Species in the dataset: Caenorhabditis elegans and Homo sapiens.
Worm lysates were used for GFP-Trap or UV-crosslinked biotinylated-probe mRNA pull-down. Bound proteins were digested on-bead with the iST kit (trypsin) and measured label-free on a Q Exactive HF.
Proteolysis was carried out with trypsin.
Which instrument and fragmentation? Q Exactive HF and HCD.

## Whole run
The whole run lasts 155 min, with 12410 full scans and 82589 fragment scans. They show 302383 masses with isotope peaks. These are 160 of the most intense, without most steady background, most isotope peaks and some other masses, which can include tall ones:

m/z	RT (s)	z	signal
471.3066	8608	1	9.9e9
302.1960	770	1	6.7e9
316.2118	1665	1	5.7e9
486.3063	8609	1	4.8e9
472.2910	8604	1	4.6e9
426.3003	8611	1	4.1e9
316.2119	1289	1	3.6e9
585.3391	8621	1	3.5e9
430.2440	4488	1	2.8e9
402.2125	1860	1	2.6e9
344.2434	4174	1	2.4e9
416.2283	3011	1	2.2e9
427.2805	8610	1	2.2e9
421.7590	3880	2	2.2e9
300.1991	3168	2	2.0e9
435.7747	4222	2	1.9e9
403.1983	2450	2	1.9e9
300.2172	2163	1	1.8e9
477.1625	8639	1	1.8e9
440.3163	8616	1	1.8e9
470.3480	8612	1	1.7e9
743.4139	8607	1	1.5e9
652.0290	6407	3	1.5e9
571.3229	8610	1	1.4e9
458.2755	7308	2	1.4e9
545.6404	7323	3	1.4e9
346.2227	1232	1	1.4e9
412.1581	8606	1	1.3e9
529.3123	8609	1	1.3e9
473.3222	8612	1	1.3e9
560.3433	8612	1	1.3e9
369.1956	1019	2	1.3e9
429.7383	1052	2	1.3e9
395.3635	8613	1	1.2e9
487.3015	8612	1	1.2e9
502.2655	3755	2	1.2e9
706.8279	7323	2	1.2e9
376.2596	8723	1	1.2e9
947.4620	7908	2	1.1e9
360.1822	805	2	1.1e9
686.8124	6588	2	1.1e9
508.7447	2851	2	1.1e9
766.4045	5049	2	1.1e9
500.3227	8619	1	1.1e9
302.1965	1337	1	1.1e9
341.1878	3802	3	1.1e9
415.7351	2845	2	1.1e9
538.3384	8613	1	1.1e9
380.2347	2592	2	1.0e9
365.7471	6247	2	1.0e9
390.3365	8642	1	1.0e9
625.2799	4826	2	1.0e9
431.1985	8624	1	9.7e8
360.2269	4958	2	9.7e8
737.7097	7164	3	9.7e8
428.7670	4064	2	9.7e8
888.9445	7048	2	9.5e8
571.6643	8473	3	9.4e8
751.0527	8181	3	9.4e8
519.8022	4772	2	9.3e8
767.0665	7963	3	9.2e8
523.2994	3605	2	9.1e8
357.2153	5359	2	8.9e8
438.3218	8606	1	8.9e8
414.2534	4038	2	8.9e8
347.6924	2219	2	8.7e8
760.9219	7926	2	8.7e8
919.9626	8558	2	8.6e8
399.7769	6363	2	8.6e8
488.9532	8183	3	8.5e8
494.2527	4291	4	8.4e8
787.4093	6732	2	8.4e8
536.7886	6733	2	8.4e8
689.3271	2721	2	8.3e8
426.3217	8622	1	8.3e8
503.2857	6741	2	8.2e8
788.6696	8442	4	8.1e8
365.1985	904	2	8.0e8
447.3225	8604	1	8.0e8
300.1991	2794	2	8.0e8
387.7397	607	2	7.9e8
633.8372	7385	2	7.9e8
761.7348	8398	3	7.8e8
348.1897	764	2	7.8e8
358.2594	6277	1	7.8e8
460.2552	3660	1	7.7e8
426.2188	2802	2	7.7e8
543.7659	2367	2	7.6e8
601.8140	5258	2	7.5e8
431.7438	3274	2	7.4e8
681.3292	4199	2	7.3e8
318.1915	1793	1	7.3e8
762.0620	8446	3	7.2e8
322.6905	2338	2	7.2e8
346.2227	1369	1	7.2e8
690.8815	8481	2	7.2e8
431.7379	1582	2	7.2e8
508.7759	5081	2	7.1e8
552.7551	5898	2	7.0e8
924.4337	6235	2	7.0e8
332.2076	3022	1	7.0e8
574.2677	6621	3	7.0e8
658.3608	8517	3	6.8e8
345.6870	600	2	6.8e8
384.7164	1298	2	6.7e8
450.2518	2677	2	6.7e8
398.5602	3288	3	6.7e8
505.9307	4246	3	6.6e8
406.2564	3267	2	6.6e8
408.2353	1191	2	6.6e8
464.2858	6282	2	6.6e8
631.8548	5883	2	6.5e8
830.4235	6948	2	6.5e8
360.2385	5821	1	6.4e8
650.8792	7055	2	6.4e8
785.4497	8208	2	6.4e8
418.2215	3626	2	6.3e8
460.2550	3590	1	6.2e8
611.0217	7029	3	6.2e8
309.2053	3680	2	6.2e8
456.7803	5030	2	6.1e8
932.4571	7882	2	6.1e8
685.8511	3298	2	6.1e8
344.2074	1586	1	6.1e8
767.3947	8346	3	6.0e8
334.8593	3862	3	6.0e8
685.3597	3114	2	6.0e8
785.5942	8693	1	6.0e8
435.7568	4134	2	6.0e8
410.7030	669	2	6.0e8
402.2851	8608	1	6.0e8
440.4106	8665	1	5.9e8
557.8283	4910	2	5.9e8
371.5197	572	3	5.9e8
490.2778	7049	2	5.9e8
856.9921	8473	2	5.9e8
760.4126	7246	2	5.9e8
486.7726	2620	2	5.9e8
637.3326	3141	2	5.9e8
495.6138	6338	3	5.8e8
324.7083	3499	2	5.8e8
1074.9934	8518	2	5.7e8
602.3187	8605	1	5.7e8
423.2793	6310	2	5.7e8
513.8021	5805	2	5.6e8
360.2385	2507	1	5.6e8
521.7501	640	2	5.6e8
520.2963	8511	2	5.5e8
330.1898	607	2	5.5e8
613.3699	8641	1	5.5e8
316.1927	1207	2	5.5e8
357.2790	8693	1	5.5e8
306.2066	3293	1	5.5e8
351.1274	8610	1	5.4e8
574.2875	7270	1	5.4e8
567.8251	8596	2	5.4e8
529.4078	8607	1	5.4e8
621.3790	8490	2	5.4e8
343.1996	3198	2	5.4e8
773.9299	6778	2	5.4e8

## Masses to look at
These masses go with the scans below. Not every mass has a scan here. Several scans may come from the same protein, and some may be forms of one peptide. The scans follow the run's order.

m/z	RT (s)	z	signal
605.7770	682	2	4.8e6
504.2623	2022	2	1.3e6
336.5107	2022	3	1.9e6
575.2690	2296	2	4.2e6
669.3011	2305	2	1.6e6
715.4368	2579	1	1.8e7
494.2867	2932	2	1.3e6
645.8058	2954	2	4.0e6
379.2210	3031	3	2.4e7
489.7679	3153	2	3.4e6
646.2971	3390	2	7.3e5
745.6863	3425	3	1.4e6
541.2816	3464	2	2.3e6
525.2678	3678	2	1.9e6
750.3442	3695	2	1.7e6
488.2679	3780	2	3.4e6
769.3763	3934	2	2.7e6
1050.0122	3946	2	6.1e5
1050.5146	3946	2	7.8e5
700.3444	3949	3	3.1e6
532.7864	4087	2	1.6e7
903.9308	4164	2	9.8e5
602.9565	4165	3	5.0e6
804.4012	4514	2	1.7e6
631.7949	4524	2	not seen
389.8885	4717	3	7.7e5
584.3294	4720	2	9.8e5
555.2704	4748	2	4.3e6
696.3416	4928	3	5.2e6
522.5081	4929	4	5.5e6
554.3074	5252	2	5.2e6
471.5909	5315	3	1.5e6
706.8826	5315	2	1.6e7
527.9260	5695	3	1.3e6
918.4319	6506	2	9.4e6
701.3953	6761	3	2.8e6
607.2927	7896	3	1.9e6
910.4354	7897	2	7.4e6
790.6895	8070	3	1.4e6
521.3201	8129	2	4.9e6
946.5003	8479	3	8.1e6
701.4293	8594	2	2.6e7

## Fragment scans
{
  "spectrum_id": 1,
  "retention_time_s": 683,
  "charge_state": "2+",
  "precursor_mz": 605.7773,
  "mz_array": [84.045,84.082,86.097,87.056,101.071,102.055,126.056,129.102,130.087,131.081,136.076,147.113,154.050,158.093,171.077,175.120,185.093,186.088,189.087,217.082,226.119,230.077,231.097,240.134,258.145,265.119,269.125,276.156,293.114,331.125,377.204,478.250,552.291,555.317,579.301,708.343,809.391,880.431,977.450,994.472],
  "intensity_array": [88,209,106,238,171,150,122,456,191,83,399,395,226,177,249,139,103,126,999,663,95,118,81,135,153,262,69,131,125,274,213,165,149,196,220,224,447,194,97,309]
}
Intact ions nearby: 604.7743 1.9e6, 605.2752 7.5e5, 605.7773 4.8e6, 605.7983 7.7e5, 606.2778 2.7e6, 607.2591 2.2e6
Ions assigned: 147.113 y_1, 276.156 y_2, 377.204 y_3, 478.250 y_4, 579.301 y_5, 708.343 y_6, 809.391 y_7, 880.431 y_8, 994.472 y_9, 217.082 b_2, 331.125 b_3, 129.102 y_1-18, 130.087 y_1-17, 258.145 y_2-18, 977.450 y_9-17, 189.087 a_2, 158.093 int. NA-28, 186.088 int. NA, 231.097 int. TE, 84.045 imm. E-18, 84.082 imm. K-17, 87.056 imm. N, 102.055 imm. E
First choice: SENATETTTEK
Confidence in the match: 99%
Protein: ATP-dependent RNA helicase (CELE_F55F8.2, P91340)

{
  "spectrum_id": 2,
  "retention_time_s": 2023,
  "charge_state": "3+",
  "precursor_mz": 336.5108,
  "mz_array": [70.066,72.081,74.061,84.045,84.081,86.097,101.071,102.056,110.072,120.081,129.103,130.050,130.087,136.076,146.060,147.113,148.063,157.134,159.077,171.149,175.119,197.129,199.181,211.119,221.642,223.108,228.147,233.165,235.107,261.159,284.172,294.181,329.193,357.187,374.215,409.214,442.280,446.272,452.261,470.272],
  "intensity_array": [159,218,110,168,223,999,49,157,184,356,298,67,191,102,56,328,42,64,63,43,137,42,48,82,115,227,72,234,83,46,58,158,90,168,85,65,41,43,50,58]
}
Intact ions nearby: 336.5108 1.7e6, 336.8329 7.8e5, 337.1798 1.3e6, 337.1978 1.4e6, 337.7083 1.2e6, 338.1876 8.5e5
Ions assigned: 147.113 y_1, 74.061 y_1(2+), 294.181 y_2, 409.214 y_3, 228.147 b_2, 357.187 b_3, 470.272 b_4, 129.103 y_1-18, 130.087 y_1-17, 211.119 b_2-17, 452.261 b_4-18, 329.193 a_3, 442.280 a_4, 84.045 imm. E-18, 84.081 imm. K-17, 86.097 imm. L/I, 102.056 imm. E, 120.081 imm. F
First choice: AREIEDFK
Confidence in the match: 90%
Protein: E3 ubiquitin-protein ligase bre-1 (rfp-1, P34537)

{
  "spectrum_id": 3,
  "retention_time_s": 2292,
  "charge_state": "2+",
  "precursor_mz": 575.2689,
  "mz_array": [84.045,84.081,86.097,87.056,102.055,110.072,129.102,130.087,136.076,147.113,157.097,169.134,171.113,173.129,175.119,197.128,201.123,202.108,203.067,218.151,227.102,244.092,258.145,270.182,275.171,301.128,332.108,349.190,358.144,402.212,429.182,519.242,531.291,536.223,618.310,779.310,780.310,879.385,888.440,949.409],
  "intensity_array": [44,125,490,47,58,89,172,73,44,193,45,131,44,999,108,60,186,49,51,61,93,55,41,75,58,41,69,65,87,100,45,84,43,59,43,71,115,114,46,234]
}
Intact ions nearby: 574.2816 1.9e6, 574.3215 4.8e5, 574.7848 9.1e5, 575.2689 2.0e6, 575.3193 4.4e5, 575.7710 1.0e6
Ions assigned: 147.113 y_1, 519.242 y_4, 618.310 y_5, 949.409 y_8, 201.123 b_2, 129.102 y_1-18, 130.087 y_1-17, 258.145 y_2-18, 173.129 a_2, 203.067 int. SD, 244.092 int. NE, 332.108 int. SDE, 84.045 imm. E-18, 84.081 imm. K-17, 86.097 imm. L/I, 87.056 imm. N, 102.055 imm. E
First choice: SISDEVNEEK
Confidence in the match: 90%
Protein: Large ribosomal subunit protein bL21m (mrpl-21, Q6A575)

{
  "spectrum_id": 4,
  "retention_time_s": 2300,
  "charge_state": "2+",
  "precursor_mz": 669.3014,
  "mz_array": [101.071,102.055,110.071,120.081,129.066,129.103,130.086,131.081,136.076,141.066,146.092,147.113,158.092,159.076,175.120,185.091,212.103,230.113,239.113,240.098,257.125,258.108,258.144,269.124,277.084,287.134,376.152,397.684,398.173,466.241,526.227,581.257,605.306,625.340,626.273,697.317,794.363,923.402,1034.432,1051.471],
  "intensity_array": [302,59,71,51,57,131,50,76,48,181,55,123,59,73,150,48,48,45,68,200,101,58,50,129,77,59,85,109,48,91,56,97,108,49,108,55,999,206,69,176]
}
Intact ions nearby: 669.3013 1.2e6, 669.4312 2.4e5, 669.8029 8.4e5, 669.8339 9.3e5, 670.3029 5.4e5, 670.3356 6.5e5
Ions assigned: 175.120 y_1, 466.241 y_4, 626.273 y_5, 697.317 y_6, 794.363 y_7, 397.684 y_7(2+), 923.402 y_8, 1051.471 y_9, 526.227 y_9(2+), 159.076 b_2, 287.134 b_3, 158.092 y_1-17, 1034.432 y_9-17, 581.257 y_10-18(2+), 141.066 b_2-18, 269.124 b_3-18, 398.173 b_4-17, 131.081 a_2, 212.103 int. TQ-18, 230.113 int. TQ, 240.098 int. QE-18, 257.125 int. QQ, 258.108 int. QE, 101.071 imm. Q, 102.055 imm. E, 120.081 imm. F
First choice: GTQQEPAC[Carbamidomethyl]GFSR
Confidence in the match: 99%
Protein: Glutaredoxin-related protein 5, mitochondrial (glrx-5, Q9XTU9)

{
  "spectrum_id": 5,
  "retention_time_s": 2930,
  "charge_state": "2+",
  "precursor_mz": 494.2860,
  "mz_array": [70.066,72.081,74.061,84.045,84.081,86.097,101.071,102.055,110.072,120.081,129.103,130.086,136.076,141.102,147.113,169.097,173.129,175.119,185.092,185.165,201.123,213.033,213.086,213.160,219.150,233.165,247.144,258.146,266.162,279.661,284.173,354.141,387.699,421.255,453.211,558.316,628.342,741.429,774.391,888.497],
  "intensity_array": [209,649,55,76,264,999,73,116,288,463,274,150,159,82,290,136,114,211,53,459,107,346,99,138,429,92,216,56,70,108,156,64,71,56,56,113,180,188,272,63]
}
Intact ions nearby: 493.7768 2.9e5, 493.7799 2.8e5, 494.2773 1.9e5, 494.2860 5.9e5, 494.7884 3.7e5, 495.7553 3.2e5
Ions assigned: 147.113 y_1, 284.173 y_2, 628.342 y_6, 741.429 y_7, 888.497 y_8, 247.144 b_2, 129.103 y_1-18, 130.086 y_1-17, 266.162 y_2-18, 219.150 a_2, 173.129 int. IS-28, 201.123 int. IS, 258.146 int. SGI, 72.081 imm. V, 84.081 imm. K-17, 86.097 imm. L/I, 110.072 imm. H, 120.081 imm. F
First choice: VFISSGIHK
Confidence in the match: 99%
Protein: Serpin domain-containing protein (srp-2, O17365)

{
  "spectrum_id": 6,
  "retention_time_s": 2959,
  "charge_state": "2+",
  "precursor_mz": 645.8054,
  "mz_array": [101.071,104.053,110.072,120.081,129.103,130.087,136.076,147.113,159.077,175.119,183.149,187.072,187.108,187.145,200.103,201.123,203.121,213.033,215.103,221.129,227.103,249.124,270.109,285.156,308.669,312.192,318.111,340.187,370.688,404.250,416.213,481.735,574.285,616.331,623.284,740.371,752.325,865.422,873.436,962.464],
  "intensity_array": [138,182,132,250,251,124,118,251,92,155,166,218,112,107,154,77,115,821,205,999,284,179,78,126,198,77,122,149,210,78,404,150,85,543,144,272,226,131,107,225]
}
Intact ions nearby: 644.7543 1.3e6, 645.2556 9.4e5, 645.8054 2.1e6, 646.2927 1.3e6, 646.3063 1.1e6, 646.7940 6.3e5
Ions assigned: 147.113 y_1, 623.284 y_5, 752.325 y_6, 962.464 y_8, 481.735 y_8(2+), 215.103 b_2, 129.103 y_1-18, 130.087 y_1-17, 187.108 a_2, 101.071 imm. Q
First choice: VDNPIESC[Carbamidomethyl]TQK
Confidence in the match: 99%
Protein: Aspartate--tRNA ligase, cytoplasmic (dars-1, Q03577)

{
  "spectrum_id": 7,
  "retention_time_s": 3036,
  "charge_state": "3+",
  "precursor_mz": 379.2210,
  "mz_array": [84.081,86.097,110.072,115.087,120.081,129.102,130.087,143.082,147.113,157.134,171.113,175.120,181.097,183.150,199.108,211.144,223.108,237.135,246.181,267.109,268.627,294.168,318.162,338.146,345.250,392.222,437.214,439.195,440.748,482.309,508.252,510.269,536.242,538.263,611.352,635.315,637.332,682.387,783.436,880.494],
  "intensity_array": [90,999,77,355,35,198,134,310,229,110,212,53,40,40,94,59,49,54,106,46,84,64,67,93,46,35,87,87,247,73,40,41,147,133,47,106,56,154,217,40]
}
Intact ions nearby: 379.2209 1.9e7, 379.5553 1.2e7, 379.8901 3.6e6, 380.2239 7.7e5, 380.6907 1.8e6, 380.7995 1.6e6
Ions assigned: 147.113 y_1, 246.181 y_2, 345.250 y_3, 482.309 y_4, 611.352 y_5, 682.387 y_6, 783.436 y_7, 392.222 y_7(2+), 880.494 y_8, 440.748 y_8(2+), 294.168 y_8(3+), 143.082 b_2, 129.102 y_1-18, 130.087 y_1-17, 115.087 a_2, 171.113 int. PT-28, 181.097 int. PT-18, 183.150 int. LP-28, 199.108 int. PT, 211.144 int. LP, 237.135 int. HV, 267.109 int. EH, 338.146 int. AEH, 437.214 int. AEHV, 439.195 int. TAEH, 536.242 int. PTAEH, 635.315 int. PTAEHV, 84.081 imm. K-17, 86.097 imm. L/I, 110.072 imm. H
First choice: AALPTAEHVVK
Confidence in the match: 99%
Protein: Pyruvate dehydrogenase E1 component subunit beta, mitochondrial (pdhb-1, O44451)

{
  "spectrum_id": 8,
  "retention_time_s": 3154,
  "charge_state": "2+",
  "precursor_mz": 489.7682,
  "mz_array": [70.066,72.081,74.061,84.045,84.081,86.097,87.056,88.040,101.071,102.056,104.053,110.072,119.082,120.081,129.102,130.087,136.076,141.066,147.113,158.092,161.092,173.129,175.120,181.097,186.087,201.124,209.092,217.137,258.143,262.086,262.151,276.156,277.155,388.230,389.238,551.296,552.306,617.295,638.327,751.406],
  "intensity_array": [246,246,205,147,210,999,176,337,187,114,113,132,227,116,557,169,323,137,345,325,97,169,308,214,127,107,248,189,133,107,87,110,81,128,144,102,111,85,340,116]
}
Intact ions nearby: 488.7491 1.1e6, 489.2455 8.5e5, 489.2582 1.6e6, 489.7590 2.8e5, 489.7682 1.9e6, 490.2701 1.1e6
Ions assigned: 147.113 y_1, 276.156 y_2, 389.238 y_3, 552.306 y_4, 186.087 b_2, 129.102 y_1-18, 130.087 y_1-17, 258.143 y_2-18, 87.056 a_1, 158.092 a_2, 84.045 imm. E-18, 84.081 imm. K-17, 86.097 imm. L/I, 101.071 imm. Q, 102.056 imm. E, 136.076 imm. Y
First choice: NAQLYIEK
Confidence in the match: 99%
Protein: E3 ubiquitin-protein ligase bre-1 (rfp-1, P34537)

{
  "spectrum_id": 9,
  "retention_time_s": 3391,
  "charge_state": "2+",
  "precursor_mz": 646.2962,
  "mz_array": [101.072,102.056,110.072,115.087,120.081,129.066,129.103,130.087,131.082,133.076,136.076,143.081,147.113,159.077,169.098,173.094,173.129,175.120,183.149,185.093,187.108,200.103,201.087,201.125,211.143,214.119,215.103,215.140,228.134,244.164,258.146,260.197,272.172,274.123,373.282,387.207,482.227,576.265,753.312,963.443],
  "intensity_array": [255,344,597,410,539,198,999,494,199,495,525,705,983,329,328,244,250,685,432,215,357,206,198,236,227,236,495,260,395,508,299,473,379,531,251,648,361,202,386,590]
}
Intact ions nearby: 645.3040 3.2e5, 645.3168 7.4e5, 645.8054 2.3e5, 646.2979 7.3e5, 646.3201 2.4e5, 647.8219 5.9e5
Compared with scan 6, this peptide measures about 0.98 Da heavier. The peaks in common include that scan's b_2 and y_1. Moved by the same mass, divided by the ion's charge: scan 6's y_6 to 753.312, y_8 to 963.443, y_8(2+) to 482.227.
Ions assigned: 147.113 y_1, 753.312 y_6, 963.443 y_8, 482.227 y_8(2+), 215.103 b_2, 129.103 y_1-18, 130.087 y_1-17, 258.146 y_2-18, 187.108 a_2, 102.056 imm. E
First choice: VDNPIESC[Carbamidomethyl]TQ[Deamidated]K
Confidence in the match: 70%
Protein: Aspartate--tRNA ligase, cytoplasmic (dars-1, Q03577), if the peptide is right

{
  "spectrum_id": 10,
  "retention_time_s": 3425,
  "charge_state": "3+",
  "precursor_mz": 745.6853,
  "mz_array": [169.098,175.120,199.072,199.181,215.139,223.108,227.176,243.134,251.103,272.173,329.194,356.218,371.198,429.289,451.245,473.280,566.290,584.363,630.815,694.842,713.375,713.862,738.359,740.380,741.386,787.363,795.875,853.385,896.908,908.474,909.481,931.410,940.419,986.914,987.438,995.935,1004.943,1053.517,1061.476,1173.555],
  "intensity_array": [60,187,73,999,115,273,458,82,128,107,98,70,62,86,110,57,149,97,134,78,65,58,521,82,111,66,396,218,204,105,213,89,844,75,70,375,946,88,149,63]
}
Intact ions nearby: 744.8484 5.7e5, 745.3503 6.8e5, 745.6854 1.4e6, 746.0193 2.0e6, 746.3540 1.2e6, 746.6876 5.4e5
Ions assigned: 175.120 y_1, 272.173 y_2, 329.194 y_3, 584.363 y_5, 451.245 y_8(2+), 566.290 y_10(2+), 630.815 y_11(2+), 694.842 y_12(2+), 738.359 y_13(2+), 795.875 y_14(2+), 853.385 y_15(2+), 896.908 y_16(2+), 940.419 y_17(2+), 1004.943 y_18(2+), 1061.476 y_19(2+), 227.176 b_2, 356.218 b_3, 787.363 y_14-17(2+), 931.410 y_17-18(2+), 995.935 y_18-18(2+), 199.181 a_2, 215.139 int. LE-28, 243.134 int. LE
First choice: LLESSDDSQETESTEVRGPR
Confidence in the match: 99%
Protein: ATP-dependent RNA helicase (CELE_F55F8.2, P91340)

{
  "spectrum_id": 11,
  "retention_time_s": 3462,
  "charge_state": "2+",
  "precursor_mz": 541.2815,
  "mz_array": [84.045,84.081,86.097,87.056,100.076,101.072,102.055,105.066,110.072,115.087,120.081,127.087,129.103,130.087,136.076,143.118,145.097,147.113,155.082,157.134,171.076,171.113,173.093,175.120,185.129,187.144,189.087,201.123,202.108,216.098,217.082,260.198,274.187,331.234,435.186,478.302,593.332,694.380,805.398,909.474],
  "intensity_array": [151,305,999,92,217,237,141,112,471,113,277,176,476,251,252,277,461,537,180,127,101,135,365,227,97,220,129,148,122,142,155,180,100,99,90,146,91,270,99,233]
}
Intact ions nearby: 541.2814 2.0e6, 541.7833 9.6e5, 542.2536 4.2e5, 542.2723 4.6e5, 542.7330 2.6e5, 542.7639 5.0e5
Ions assigned: 147.113 y_1, 260.198 y_2, 331.234 y_3, 478.302 y_4, 593.332 y_5, 694.380 y_6, 909.474 y_8, 173.093 b_2, 129.103 y_1-18, 130.087 y_1-17, 155.082 b_2-18, 145.097 a_2, 157.134 int. AL-28, 171.076 int. TS-18, 185.129 int. AL, 189.087 int. TS, 216.098 int. SQ, 217.082 int. TD, 435.186 int. TDFA, 84.045 imm. Q-17, 84.081 imm. K-17, 86.097 imm. L/I, 101.072 imm. Q, 120.081 imm. F
First choice: ATSQTDFALK
Confidence in the match: 99%
Protein: Serpin domain-containing protein (srp-2, O17365)

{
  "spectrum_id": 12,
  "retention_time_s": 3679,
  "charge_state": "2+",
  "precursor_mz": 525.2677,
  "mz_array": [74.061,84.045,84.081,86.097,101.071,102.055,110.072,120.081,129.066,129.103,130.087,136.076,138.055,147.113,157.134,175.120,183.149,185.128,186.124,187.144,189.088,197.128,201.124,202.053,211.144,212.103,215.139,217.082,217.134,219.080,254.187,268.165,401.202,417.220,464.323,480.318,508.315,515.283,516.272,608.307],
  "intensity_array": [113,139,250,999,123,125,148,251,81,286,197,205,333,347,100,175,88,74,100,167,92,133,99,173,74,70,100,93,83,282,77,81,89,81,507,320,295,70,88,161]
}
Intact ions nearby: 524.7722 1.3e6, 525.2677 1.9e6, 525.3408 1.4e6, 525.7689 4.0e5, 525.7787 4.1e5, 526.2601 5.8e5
Ions assigned: 147.113 y_1, 608.307 y_5, 129.103 y_1-18, 130.087 y_1-17, 101.071 a_1, 84.045 imm. E-18, 84.081 imm. K-17, 86.097 imm. L/I, 102.055 imm. E, 120.081 imm. F
First choice: QEALANFEK
Confidence in the match: 90%
Protein: Condensin-2 complex subunit kle-2 (kle-2, P34341)

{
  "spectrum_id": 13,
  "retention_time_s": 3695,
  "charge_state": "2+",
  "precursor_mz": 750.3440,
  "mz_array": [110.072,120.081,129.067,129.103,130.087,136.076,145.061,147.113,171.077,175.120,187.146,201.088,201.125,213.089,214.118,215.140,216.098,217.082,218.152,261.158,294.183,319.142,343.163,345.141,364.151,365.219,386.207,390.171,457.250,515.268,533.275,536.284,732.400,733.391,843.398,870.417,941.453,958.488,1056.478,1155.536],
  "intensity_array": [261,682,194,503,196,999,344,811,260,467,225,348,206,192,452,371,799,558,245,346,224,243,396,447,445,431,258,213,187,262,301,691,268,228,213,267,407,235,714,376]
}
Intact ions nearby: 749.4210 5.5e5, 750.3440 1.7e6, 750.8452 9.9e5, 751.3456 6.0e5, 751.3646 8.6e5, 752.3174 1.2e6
Ions assigned: 870.417 y_8, 941.453 y_9, 1056.478 y_10, 1155.536 y_11, 145.061 b_2, 216.098 b_3, 345.141 b_4, 843.398 b_9, 343.163 int. VDAG, 136.076 imm. Y
First choice: SGAEVDAGRPGSYYA
Confidence in the match: 99%
Protein: Medium-chain specific acyl-CoA dehydrogenase, mitochondrial (acdh-7, Q22781)

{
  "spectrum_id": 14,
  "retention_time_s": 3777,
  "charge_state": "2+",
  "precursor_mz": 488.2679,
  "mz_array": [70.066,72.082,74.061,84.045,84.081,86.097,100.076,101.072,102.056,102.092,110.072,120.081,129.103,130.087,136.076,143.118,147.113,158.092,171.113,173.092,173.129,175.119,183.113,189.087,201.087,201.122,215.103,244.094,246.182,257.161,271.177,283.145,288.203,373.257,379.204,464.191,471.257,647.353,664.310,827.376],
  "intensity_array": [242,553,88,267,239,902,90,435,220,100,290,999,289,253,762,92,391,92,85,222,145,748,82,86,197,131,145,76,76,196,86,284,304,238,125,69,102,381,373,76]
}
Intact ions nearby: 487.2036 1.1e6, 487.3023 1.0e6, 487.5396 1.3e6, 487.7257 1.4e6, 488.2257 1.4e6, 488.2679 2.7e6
Ions assigned: 175.119 y_1, 647.353 y_5, 201.122 b_2, 158.092 y_1-17, 379.204 y_6-18(2+), 183.113 b_2-18, 173.129 a_2, 70.066 imm. P, 72.082 imm. V, 84.045 imm. E-18, 86.097 imm. L/I, 101.072 imm. Q, 102.056 imm. E, 120.081 imm. F
First choice: LSQPFVER
Confidence in the match: 90%
Protein: Condensin-2 complex subunit kle-2 (kle-2, P34341)

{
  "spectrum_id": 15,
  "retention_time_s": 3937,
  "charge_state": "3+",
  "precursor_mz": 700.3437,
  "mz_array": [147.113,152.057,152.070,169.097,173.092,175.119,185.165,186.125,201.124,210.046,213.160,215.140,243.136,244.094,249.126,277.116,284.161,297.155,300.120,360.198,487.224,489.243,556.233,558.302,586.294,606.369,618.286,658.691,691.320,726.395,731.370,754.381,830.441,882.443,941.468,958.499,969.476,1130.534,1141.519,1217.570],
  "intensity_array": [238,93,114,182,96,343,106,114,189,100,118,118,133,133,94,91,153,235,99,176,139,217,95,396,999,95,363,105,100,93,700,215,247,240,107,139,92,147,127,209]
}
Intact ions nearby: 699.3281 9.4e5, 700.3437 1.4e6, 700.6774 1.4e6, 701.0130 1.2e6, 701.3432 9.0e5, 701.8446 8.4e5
Ions assigned: 175.119 y_1, 360.198 y_3, 489.243 y_4, 618.286 y_5, 731.370 y_6, 830.441 y_7, 958.499 y_8, 1130.534 y_10, 1217.570 y_11, 487.224 b_4, 586.294 b_5, 754.381 b_7, 882.443 b_8, 969.476 b_9, 1141.519 b_11, 941.468 y_8-17, 558.302 a_5, 169.097 int. PA, 185.165 int. VL-28, 213.160 int. VL, 215.140 int. LE-28, 243.136 int. LE, 244.094 int. NE, 284.161 int. SVP, 297.155 int. PAQ, 556.233 int. PAQSGD
First choice: RNESVPAQSGDQVLEEANR
Confidence in the match: 99%
Protein: E3 ubiquitin-protein ligase bre-1 (rfp-1, P34537)

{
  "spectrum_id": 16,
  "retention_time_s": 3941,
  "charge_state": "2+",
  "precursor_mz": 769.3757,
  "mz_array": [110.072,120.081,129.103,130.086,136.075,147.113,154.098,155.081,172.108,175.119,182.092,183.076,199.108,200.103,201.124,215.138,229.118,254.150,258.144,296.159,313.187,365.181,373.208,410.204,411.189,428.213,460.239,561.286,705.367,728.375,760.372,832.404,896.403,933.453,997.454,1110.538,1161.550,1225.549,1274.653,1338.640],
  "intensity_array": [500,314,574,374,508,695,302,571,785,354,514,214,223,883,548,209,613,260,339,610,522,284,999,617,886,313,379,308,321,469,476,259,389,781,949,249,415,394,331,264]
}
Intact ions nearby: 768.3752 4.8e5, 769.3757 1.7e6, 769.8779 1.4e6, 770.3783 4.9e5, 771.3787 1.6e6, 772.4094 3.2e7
Ions assigned: 147.113 y_1, 373.208 y_3, 460.239 y_4, 561.286 y_5, 896.403 y_8, 997.454 y_9, 1110.538 y_10, 1225.549 y_11, 1338.640 y_12, 200.103 b_2, 313.187 b_3, 428.213 b_4, 129.103 y_1-18, 130.086 y_1-17, 258.144 y_2-18, 832.404 y_8-64, 933.453 y_9-64, 1274.653 y_12-64, 182.092 b_2-18, 183.076 b_2-17, 296.159 b_3-17, 410.204 b_4-18, 411.189 b_4-17, 172.108 a_2, 760.372 prec-18(2+), 201.124 int. LD-28, 215.138 int. IT, 229.118 int. LD
First choice: QALDITSTM[Oxidation]TSPEK
Confidence in the match: 99%
Protein: Phospholipid-transporting ATPase tat-1 (tat-1, Q9U280)

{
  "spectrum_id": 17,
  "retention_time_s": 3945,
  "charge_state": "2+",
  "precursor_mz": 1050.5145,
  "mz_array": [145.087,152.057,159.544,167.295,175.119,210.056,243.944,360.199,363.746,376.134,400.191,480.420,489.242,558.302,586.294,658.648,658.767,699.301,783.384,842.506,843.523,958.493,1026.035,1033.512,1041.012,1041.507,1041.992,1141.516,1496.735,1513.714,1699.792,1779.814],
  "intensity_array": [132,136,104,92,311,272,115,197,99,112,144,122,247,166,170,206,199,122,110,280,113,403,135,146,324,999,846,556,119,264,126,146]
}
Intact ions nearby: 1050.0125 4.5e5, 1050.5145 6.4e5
Ions assigned: 175.119 y_1, 360.199 y_3, 489.242 y_4, 958.493 y_8, 1513.714 y_14, 1699.792 y_16, 400.191 b_3, 586.294 b_5, 1141.516 b_11, 558.302 a_5, 1041.012 prec-18(2+), 1041.507 prec-17(2+)
First choice: RNESVPAQSGDQVLEEANR via the M+1 peak
Confidence in the match: 90%
Protein: E3 ubiquitin-protein ligase bre-1 (rfp-1, P34537)

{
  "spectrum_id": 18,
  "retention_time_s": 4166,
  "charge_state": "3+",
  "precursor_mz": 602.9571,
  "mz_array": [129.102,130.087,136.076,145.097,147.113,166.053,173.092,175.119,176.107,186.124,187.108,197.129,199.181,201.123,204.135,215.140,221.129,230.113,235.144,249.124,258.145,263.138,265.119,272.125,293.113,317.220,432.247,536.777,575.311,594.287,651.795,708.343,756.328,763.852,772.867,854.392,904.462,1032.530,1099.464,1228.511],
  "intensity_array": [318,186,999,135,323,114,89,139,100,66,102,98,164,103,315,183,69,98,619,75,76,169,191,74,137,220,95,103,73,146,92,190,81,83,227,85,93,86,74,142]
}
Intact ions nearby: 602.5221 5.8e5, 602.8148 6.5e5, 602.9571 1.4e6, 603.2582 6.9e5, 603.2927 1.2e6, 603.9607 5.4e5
Ions assigned: 147.113 y_1, 204.135 y_2, 317.220 y_3, 432.247 y_4, 536.777 y_10(2+), 594.287 y_11(2+), 651.795 y_12(2+), 708.343 y_13(2+), 772.867 y_14(2+), 854.392 y_15(2+), 263.138 b_2, 129.102 y_1-18, 130.087 y_1-17, 186.124 y_2-18, 187.108 y_2-17, 763.852 y_14-18(2+), 235.144 a_2, 265.119 int. YE-28, 293.113 int. YE, 136.076 imm. Y
First choice: VYEIDDGTRNPDDLGK
Confidence in the match: 99%
Protein: SCAVenger receptor (CD36 family) related (scav-2, G5EBM7)

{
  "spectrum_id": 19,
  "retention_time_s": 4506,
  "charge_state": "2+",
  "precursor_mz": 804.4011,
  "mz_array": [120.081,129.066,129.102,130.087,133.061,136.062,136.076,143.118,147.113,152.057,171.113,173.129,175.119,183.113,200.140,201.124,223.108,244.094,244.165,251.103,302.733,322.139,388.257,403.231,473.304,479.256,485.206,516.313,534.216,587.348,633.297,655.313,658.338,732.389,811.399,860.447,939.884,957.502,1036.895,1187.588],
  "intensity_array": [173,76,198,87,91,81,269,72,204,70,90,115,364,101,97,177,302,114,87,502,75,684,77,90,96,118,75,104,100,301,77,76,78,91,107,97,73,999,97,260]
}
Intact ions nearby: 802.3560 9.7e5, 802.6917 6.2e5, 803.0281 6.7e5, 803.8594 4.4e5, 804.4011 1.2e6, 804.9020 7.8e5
Ions assigned: 147.113 y_1, 473.304 y_5, 732.389 y_8, 860.447 y_10, 957.502 y_11, 479.256 y_11(2+), 1187.588 y_13, 251.103 b_2, 322.139 b_3, 129.102 y_1-18, 130.087 y_1-17, 658.338 y_7-17, 223.108 a_2, 129.066 int. GA, 143.118 int. AV-28, 171.113 int. AV, 173.129 int. VT-28, 183.113 int. VT-18, 201.124 int. VT, 136.076 imm. Y
First choice: SYAVTEPGAGSDVAGVK
Confidence in the match: 99%
Protein: Medium-chain specific acyl-CoA dehydrogenase, mitochondrial (acdh-7, Q22781)

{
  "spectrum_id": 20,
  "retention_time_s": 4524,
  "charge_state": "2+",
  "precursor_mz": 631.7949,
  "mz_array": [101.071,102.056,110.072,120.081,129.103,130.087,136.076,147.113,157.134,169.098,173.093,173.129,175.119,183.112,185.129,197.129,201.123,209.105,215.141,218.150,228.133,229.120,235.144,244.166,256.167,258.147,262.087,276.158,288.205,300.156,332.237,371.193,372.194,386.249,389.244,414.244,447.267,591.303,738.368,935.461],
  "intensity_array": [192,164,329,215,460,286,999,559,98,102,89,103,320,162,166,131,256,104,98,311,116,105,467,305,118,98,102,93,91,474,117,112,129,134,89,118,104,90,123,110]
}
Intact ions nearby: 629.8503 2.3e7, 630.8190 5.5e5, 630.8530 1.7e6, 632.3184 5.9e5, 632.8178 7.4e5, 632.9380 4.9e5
Ions assigned: 147.113 y_1, 276.158 y_2, 389.244 y_3, 591.303 y_5, 738.368 y_6, 129.103 y_1-18, 130.087 y_1-17, 258.147 y_2-18, 935.461 y_8-64, 235.144 a_2, 102.056 imm. E, 120.081 imm. F, 136.076 imm. Y
First choice: VYNM[Oxidation]FSDIEK via the M+1 peak
Confidence in the match: 99%
Protein: E3 ubiquitin-protein ligase bre-1 (rfp-1, P34537)

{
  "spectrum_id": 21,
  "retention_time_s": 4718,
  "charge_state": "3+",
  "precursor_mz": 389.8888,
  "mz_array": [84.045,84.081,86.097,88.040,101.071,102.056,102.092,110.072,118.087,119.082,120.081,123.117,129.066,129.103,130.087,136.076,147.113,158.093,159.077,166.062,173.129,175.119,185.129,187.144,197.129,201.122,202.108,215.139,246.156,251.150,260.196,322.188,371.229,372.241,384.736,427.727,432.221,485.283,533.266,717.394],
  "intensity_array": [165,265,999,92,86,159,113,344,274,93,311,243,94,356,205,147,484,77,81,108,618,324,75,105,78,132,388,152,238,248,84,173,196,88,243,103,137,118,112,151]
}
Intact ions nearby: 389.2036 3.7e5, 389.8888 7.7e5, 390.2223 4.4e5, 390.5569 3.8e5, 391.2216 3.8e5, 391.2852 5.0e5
Ions assigned: 175.119 y_1, 246.156 y_2, 432.221 y_4, 533.266 y_5, 717.394 y_7, 427.727 y_8(2+), 201.122 b_2, 158.093 y_1-17, 173.129 a_2, 322.188 int. LHA, 84.045 imm. E-18, 86.097 imm. L/I, 102.056 imm. E, 110.072 imm. H
First choice: SLLHALTGEAR
Confidence in the match: 99%
Protein: Phospholipid-transporting ATPase tat-1 (tat-1, Q9U280)

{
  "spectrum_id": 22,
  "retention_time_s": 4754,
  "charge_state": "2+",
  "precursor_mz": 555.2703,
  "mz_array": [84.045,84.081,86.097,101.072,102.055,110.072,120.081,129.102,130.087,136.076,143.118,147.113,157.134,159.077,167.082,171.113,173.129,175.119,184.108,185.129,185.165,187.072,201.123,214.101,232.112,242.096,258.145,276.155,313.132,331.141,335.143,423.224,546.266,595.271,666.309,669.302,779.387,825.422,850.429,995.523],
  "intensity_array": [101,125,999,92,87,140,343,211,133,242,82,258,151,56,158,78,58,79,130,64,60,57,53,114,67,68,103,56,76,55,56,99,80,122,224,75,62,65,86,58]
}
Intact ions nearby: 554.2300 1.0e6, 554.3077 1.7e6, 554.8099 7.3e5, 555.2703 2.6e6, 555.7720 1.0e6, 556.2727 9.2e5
Ions assigned: 147.113 y_1, 276.155 y_2, 423.224 y_3, 595.271 y_5, 666.309 y_6, 779.387 y_7, 850.429 y_8, 331.141 b_3, 129.102 y_1-18, 130.087 y_1-17, 258.145 y_2-18, 242.096 b_2-18, 313.132 b_3-18, 669.302 b_7-18, 101.072 a_1, 232.112 a_2, 546.266 prec-18(2+), 157.134 int. AI-28, 185.129 int. AI, 84.045 imm. E-18, 84.081 imm. K-17, 86.097 imm. L/I, 102.055 imm. E, 120.081 imm. F
First choice: QMAIAGDFEK
Confidence in the match: 99%
Protein: Aspartate--tRNA ligase, cytoplasmic (dars-1, Q03577)

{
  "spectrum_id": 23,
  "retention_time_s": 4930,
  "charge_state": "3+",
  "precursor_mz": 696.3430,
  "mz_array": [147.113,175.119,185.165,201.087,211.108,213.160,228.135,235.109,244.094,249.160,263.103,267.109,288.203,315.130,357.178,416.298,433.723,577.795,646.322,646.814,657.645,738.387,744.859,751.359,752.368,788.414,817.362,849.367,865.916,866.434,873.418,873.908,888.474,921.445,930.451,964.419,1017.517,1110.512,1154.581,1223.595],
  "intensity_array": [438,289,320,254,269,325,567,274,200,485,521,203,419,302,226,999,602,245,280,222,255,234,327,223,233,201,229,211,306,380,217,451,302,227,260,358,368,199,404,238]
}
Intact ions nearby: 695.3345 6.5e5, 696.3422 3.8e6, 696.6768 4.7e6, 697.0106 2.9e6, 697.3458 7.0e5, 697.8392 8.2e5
Ions assigned: 147.113 y_1, 866.434 y_7, 433.723 y_7(2+), 1110.512 y_9, 1223.595 y_10, 744.859 y_12(2+), 865.916 y_14(2+), 930.451 y_15(2+), 228.135 b_2, 357.178 b_3, 646.814 b_11(2+), 921.445 y_15-18(2+), 211.108 b_2-17
First choice: VQELEHQLEDARFETDK
Confidence in the match: 99%
Protein: E3 ubiquitin-protein ligase bre-1 (rfp-1, P34537)

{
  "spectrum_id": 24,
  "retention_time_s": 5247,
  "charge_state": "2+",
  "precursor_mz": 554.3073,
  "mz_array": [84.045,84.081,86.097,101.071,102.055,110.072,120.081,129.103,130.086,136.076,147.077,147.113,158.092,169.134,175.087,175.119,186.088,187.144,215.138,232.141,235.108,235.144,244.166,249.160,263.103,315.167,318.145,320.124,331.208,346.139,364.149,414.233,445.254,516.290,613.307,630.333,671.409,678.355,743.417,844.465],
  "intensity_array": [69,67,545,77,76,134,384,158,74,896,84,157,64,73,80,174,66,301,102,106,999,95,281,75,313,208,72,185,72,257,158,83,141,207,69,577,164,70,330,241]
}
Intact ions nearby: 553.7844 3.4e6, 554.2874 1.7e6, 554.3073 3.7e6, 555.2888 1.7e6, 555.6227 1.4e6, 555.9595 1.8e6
Ions assigned: 147.113 y_1, 244.166 y_2, 671.409 y_6, 129.103 y_1-18, 130.086 y_1-17, 320.124 b_3-18, 147.077 a_2, 315.167 int. SVQ, 414.233 int. VSVQ, 84.045 imm. Q-17, 84.081 imm. K-17, 86.097 imm. L/I, 101.071 imm. Q, 136.076 imm. Y
First choice: SSYVSVQIPK
Confidence in the match: 90%
Protein: Serpin domain-containing protein (srp-2, O17365)

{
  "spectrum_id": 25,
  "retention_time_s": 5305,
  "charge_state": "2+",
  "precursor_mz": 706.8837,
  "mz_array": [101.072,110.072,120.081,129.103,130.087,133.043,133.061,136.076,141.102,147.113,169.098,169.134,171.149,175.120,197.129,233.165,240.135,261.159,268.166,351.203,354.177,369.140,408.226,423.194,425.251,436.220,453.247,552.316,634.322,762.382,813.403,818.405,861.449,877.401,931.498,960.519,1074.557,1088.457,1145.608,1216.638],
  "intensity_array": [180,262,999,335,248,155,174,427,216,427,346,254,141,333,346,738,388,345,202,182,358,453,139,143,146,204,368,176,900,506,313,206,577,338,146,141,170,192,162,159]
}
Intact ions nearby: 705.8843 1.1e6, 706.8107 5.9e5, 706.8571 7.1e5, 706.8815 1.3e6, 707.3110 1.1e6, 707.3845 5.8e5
Ions assigned: 147.113 y_1, 351.203 y_3, 634.322 y_6, 762.382 y_8, 861.449 y_9, 960.519 y_10, 1074.557 y_11, 1145.608 y_12, 1216.638 y_13, 197.129 b_2, 268.166 b_3, 453.247 b_5, 552.316 b_6, 129.103 y_1-18, 130.087 y_1-17, 436.220 b_5-17, 169.134 a_2, 425.251 a_5, 141.102 int. PA-28, 169.098 int. PA, 240.135 int. PAA, 354.177 int. PAAN, 120.081 imm. F
First choice: VPAANVVGAPGEGFK
Confidence in the match: 99%
Protein: Medium-chain specific acyl-CoA dehydrogenase, mitochondrial (acdh-7, Q22781)

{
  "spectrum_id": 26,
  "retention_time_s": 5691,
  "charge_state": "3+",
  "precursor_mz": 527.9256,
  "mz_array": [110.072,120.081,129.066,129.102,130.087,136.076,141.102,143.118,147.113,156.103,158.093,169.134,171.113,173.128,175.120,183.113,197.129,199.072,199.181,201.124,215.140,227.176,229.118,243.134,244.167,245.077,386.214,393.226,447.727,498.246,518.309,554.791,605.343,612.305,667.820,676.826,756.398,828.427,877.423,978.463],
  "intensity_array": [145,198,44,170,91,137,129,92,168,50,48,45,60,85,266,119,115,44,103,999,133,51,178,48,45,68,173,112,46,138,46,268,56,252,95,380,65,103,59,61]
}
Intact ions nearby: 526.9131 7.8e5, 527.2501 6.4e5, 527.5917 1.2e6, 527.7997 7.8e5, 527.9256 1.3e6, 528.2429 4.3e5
Ions assigned: 175.120 y_1, 393.226 y_3, 447.727 y_7(2+), 498.246 y_8(2+), 554.791 y_9(2+), 612.305 y_10(2+), 676.826 y_11(2+), 229.118 b_2, 158.093 y_1-17, 877.423 y_7-17, 978.463 y_8-17, 667.820 y_11-18(2+), 201.124 a_2, 197.129 int. IT-18, 215.140 int. IT, 243.134 int. LE, 245.077 int. ED, 120.081 imm. F
First choice: DLEDITTERDAFR via the M+1 peak
Confidence in the match: 99%
Protein: E3 ubiquitin-protein ligase bre-1 (rfp-1, P34537)

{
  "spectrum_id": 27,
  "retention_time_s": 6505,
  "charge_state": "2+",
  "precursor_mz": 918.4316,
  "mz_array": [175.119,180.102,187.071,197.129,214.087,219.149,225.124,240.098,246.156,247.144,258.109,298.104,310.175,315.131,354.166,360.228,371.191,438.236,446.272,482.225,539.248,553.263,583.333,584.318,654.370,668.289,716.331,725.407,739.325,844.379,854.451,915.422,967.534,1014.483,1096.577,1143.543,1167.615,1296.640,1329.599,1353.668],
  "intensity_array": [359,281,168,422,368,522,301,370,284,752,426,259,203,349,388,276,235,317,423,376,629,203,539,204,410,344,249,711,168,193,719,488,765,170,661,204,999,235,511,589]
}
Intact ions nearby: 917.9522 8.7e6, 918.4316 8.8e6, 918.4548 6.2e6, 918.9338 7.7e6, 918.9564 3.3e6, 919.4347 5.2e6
Ions assigned: 310.175 y_2, 438.236 y_4, 553.263 y_5, 716.331 y_6, 844.379 y_7, 915.422 y_8, 1014.483 y_9, 1143.543 y_10, 1329.599 y_12, 247.144 b_2, 360.228 b_3, 219.149 a_2
First choice: VFLM[Oxidation]GEEVAQYDGAYK
Confidence in the match: 99%
Protein: Pyruvate dehydrogenase E1 component subunit beta, mitochondrial (pdhb-1, O44451)

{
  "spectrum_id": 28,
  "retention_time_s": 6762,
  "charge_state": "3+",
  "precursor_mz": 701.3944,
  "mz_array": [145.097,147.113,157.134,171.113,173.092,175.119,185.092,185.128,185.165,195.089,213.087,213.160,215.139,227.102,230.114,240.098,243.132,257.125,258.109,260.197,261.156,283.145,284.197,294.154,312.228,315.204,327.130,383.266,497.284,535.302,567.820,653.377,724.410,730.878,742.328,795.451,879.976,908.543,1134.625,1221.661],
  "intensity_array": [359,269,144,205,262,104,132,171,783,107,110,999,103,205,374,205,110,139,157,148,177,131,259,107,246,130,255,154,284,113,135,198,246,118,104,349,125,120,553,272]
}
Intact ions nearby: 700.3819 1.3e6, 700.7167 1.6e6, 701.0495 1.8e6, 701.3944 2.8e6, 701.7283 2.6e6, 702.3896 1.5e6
Ions assigned: 147.113 y_1, 261.156 y_2, 497.284 y_4, 653.377 y_6, 724.410 y_7, 795.451 y_8, 908.543 y_9, 1134.625 y_11, 567.820 y_11(2+), 1221.661 y_12, 213.160 b_2, 312.228 b_3, 383.266 b_4, 730.878 y_14-17(2+), 185.165 a_2, 157.134 int. AL-28, 171.113 int. VA, 185.092 int. SP, 185.128 int. AL, 215.139 int. LE-28, 227.102 int. PE, 230.114 int. EQ-28, 240.098 int. EQ-18, 243.132 int. LE, 257.125 int. QQ, 258.109 int. EQ, 284.197 int. LVA, 294.154 int. GVH
First choice: VLVALEQQSPEIAAGVHVNK
Confidence in the match: 99%
Protein: Probable S-adenosylmethionine synthase 1 (sams-1, O17680)

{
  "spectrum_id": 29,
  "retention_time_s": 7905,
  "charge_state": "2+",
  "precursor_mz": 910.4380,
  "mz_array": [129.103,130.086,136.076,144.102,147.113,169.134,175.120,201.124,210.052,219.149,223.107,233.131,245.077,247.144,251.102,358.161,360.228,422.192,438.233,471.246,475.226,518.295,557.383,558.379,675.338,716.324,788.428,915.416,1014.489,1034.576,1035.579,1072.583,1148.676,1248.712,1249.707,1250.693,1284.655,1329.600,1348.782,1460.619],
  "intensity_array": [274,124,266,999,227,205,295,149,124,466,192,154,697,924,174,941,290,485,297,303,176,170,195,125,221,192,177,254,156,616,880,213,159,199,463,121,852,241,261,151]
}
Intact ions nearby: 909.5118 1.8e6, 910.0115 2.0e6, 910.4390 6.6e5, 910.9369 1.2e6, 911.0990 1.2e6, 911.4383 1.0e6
Relative to scan 27, this peptide measures about 15.99 Da lighter. The peaks in common include that scan's b_2, b_3, y_4, y_6, y_8, y_9 and y_12.
Ions assigned: 147.113 y_1, 438.233 y_4, 716.324 y_6, 915.416 y_8, 1014.489 y_9, 1329.600 y_12, 1460.619 y_13, 247.144 b_2, 360.228 b_3, 129.103 y_1-18, 130.086 y_1-17, 219.149 a_2, 358.161 int. EEV, 136.076 imm. Y
First choice: VFLMGEEVAQYDGAYK
Confidence in the match: 99%
Protein: Pyruvate dehydrogenase E1 component subunit beta, mitochondrial (pdhb-1, O44451)

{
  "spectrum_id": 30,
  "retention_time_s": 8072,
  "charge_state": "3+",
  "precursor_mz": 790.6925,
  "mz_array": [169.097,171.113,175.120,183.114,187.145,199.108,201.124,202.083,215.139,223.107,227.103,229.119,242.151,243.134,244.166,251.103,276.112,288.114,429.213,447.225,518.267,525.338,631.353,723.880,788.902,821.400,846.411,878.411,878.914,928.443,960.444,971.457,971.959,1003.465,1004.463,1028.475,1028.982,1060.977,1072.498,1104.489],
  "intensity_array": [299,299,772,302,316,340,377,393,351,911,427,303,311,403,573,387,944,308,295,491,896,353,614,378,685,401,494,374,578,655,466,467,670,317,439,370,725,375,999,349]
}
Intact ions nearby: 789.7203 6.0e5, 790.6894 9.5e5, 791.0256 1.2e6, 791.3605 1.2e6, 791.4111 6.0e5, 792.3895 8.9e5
Ions assigned: 175.120 y_1, 518.267 y_5, 631.353 y_6, 878.411 y_15(2+), 1003.465 y_17(2+), 251.103 b_2, 846.411 y_15-64(2+), 971.457 y_17-64(2+), 223.107 a_2, 878.914 y_15(2+) 13C, 971.959 y_17-64(2+) 13C
First choice: YSNSYDM[Oxidation]FMRGEEILSGAQR
Confidence in the match: 50%
Other possibilities: YSNSYDMFM[Oxidation]RGEEILSGAQR (confidence 40%)
Same sequence; the site is what is uncertain.
Protein: Aspartate--tRNA ligase, cytoplasmic (dars-1, Q03577)

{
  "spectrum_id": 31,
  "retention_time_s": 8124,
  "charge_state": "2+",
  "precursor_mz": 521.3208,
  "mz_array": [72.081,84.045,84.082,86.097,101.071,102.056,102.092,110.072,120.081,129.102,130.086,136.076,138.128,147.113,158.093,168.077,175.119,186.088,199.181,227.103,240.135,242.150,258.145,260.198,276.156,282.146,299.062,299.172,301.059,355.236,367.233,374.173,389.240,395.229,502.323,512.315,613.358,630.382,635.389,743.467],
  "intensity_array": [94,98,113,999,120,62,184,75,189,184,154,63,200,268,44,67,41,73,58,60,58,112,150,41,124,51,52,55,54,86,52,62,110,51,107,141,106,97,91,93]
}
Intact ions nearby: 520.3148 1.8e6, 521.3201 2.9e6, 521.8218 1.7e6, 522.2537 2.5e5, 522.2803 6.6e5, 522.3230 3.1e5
Ions assigned: 147.113 y_1, 276.156 y_2, 389.240 y_3, 502.323 y_4, 630.382 y_5, 743.467 y_6, 299.172 b_3, 129.102 y_1-18, 130.086 y_1-17, 258.145 y_2-18, 613.358 y_5-17, 282.146 b_3-17, 395.229 b_4-17, 635.389 b_6-18, 101.071 a_1, 512.315 prec-18(2+), 242.150 int. LQ, 355.236 int. LQI, 72.081 imm. V, 84.045 imm. E-18, 84.082 imm. K-17, 86.097 imm. L/I, 102.056 imm. E
First choice: QVALQIIEK
Confidence in the match: 99%
Protein: ATP-binding cassette sub-family A member 13 (ABCA13, Q86UQ4, Homo sapiens)

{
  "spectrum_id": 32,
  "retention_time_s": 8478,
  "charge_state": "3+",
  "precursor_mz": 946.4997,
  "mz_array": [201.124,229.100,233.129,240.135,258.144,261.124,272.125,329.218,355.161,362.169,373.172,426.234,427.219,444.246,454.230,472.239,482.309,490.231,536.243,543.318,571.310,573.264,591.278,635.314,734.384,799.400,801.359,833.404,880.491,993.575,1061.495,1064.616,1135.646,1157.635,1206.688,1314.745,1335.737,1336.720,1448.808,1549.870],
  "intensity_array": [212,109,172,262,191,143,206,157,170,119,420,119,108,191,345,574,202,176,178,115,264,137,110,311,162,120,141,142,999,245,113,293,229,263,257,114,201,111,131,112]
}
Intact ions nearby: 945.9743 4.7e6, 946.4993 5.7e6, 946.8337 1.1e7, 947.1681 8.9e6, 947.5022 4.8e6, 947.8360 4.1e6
Ions assigned: 482.309 y_4, 880.491 y_8, 993.575 y_9, 1064.616 y_10, 1135.646 y_11, 1206.688 y_12, 1335.737 y_13, 1448.808 y_14, 1549.870 y_15, 201.124 b_2, 258.144 b_3, 472.239 b_5, 571.310 b_6, 799.400 b_8, 240.135 b_3-18, 454.230 b_5-18, 444.246 a_5, 543.318 a_6, 229.100 int. PM, 233.129 int. PY-28, 261.124 int. PY, 272.125 int. GVD, 362.169 int. PYT, 373.172 int. TGVD, 490.231 int. PYTQ, 591.278 int. PYTQT, 635.314 int. PTAEHV
First choice: VTGVDVPMPYTQTLEAAALPTAEHVVK
Confidence in the match: 98%
Protein: Pyruvate dehydrogenase E1 component subunit beta, mitochondrial (pdhb-1, O44451)

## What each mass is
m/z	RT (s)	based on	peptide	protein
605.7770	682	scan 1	SENATETTTEK	ATP-dependent RNA helicase (P91340)
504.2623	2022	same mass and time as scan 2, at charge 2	AREIEDFK	rfp-1
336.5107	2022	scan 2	AREIEDFK	rfp-1
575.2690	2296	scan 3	SISDEVNEEK	mrpl-21
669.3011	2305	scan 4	GTQQEPAC[Carbamidomethyl]GFSR	glrx-5
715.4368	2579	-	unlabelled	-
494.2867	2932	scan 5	VFISSGIHK	srp-2
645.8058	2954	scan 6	VDNPIESC[Carbamidomethyl]TQK	dars-1
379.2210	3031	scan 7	AALPTAEHVVK	pdhb-1
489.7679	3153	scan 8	NAQLYIEK	rfp-1
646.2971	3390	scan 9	VDNPIESC[Carbamidomethyl]TQ[Deamidated]K (uncertain)	dars-1, if the peptide is right
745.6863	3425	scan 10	LLESSDDSQETESTEVRGPR	ATP-dependent RNA helicase (P91340)
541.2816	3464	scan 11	ATSQTDFALK	srp-2
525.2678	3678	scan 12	QEALANFEK	kle-2
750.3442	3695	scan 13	SGAEVDAGRPGSYYA	acdh-7
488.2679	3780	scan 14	LSQPFVER	kle-2
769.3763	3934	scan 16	QALDITSTM[Oxidation]TSPEK	tat-1
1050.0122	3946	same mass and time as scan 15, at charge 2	RNESVPAQSGDQVLEEANR	rfp-1
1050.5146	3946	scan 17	RNESVPAQSGDQVLEEANR via the M+1 peak	rfp-1
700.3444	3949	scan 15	RNESVPAQSGDQVLEEANR	rfp-1
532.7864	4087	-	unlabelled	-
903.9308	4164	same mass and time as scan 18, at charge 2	VYEIDDGTRNPDDLGK	scav-2
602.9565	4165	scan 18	VYEIDDGTRNPDDLGK	scav-2
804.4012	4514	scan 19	SYAVTEPGAGSDVAGVK	acdh-7
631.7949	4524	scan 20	VYNM[Oxidation]FSDIEK via the M+1 peak	rfp-1
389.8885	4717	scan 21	SLLHALTGEAR	tat-1
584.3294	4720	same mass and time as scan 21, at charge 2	SLLHALTGEAR	tat-1
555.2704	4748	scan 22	QMAIAGDFEK	dars-1
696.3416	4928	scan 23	VQELEHQLEDARFETDK	rfp-1
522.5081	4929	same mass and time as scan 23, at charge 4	VQELEHQLEDARFETDK	rfp-1
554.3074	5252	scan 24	SSYVSVQIPK	srp-2
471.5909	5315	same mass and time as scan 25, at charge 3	VPAANVVGAPGEGFK	acdh-7
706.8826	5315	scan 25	VPAANVVGAPGEGFK	acdh-7
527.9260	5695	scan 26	DLEDITTERDAFR via the M+1 peak	rfp-1
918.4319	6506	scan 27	VFLM[Oxidation]GEEVAQYDGAYK	pdhb-1
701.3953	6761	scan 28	VLVALEQQSPEIAAGVHVNK	sams-1
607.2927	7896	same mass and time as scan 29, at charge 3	VFLMGEEVAQYDGAYK	pdhb-1
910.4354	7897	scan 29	VFLMGEEVAQYDGAYK	pdhb-1
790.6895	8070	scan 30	YSNSYDM[Oxidation]FMRGEEILSGAQR (site uncertain)	dars-1
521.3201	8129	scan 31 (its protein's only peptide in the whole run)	QVALQIIEK	ABCA13 (rests on one peptide)
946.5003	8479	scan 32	VTGVDVPMPYTQTLEAAALPTAEHVVK	pdhb-1
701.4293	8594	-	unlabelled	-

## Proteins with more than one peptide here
- Scans 1 and 10: 2 peptides of ATP-dependent RNA helicase (CELE_F55F8.2, P91340). These scans cover residues 112-122 and 218-237 of its 746 residues.
- Scans 2, 8, 15, 17, 20, 23 and 26: 6 peptides of E3 ubiquitin-protein ligase bre-1 (rfp-1, P34537). These scans cover residues 92-101, 234-250, 384-396, 607-614, 730-737 and 759-777 of its 837 residues.
- Scans 5, 11 and 24: 3 peptides of Serpin domain-containing protein (srp-2, O17365). These scans cover residues 5-14, 251-260 and 295-303 of its 359 residues.
- Scans 6, 22 and 30: 3 peptides of Aspartate--tRNA ligase, cytoplasmic (dars-1, Q03577). These scans cover residues 147-157, 285-294 and 442-461 of its 531 residues. Scan 9 may belong here too.
- Scans 7, 27, 29 and 32: 3 peptides of Pyruvate dehydrogenase E1 component subunit beta, mitochondrial (pdhb-1, O44451). These scans cover residues 45-60 and 317-343 of its 352 residues.
- Scans 12 and 14: 2 peptides of Condensin-2 complex subunit kle-2 (kle-2, P34341). These scans cover residues 136-144 and 340-347 of its 821 residues.
- Scans 13, 19 and 25: 3 peptides of Medium-chain specific acyl-CoA dehydrogenase, mitochondrial (acdh-7, Q22781). These scans cover residues 144-160, 244-258 and 327-341 of its 412 residues.
- Scans 16 and 21: 2 peptides of Phospholipid-transporting ATPase tat-1 (tat-1, Q9U280). These scans cover residues 177-190 and 712-722 of its 1139 residues.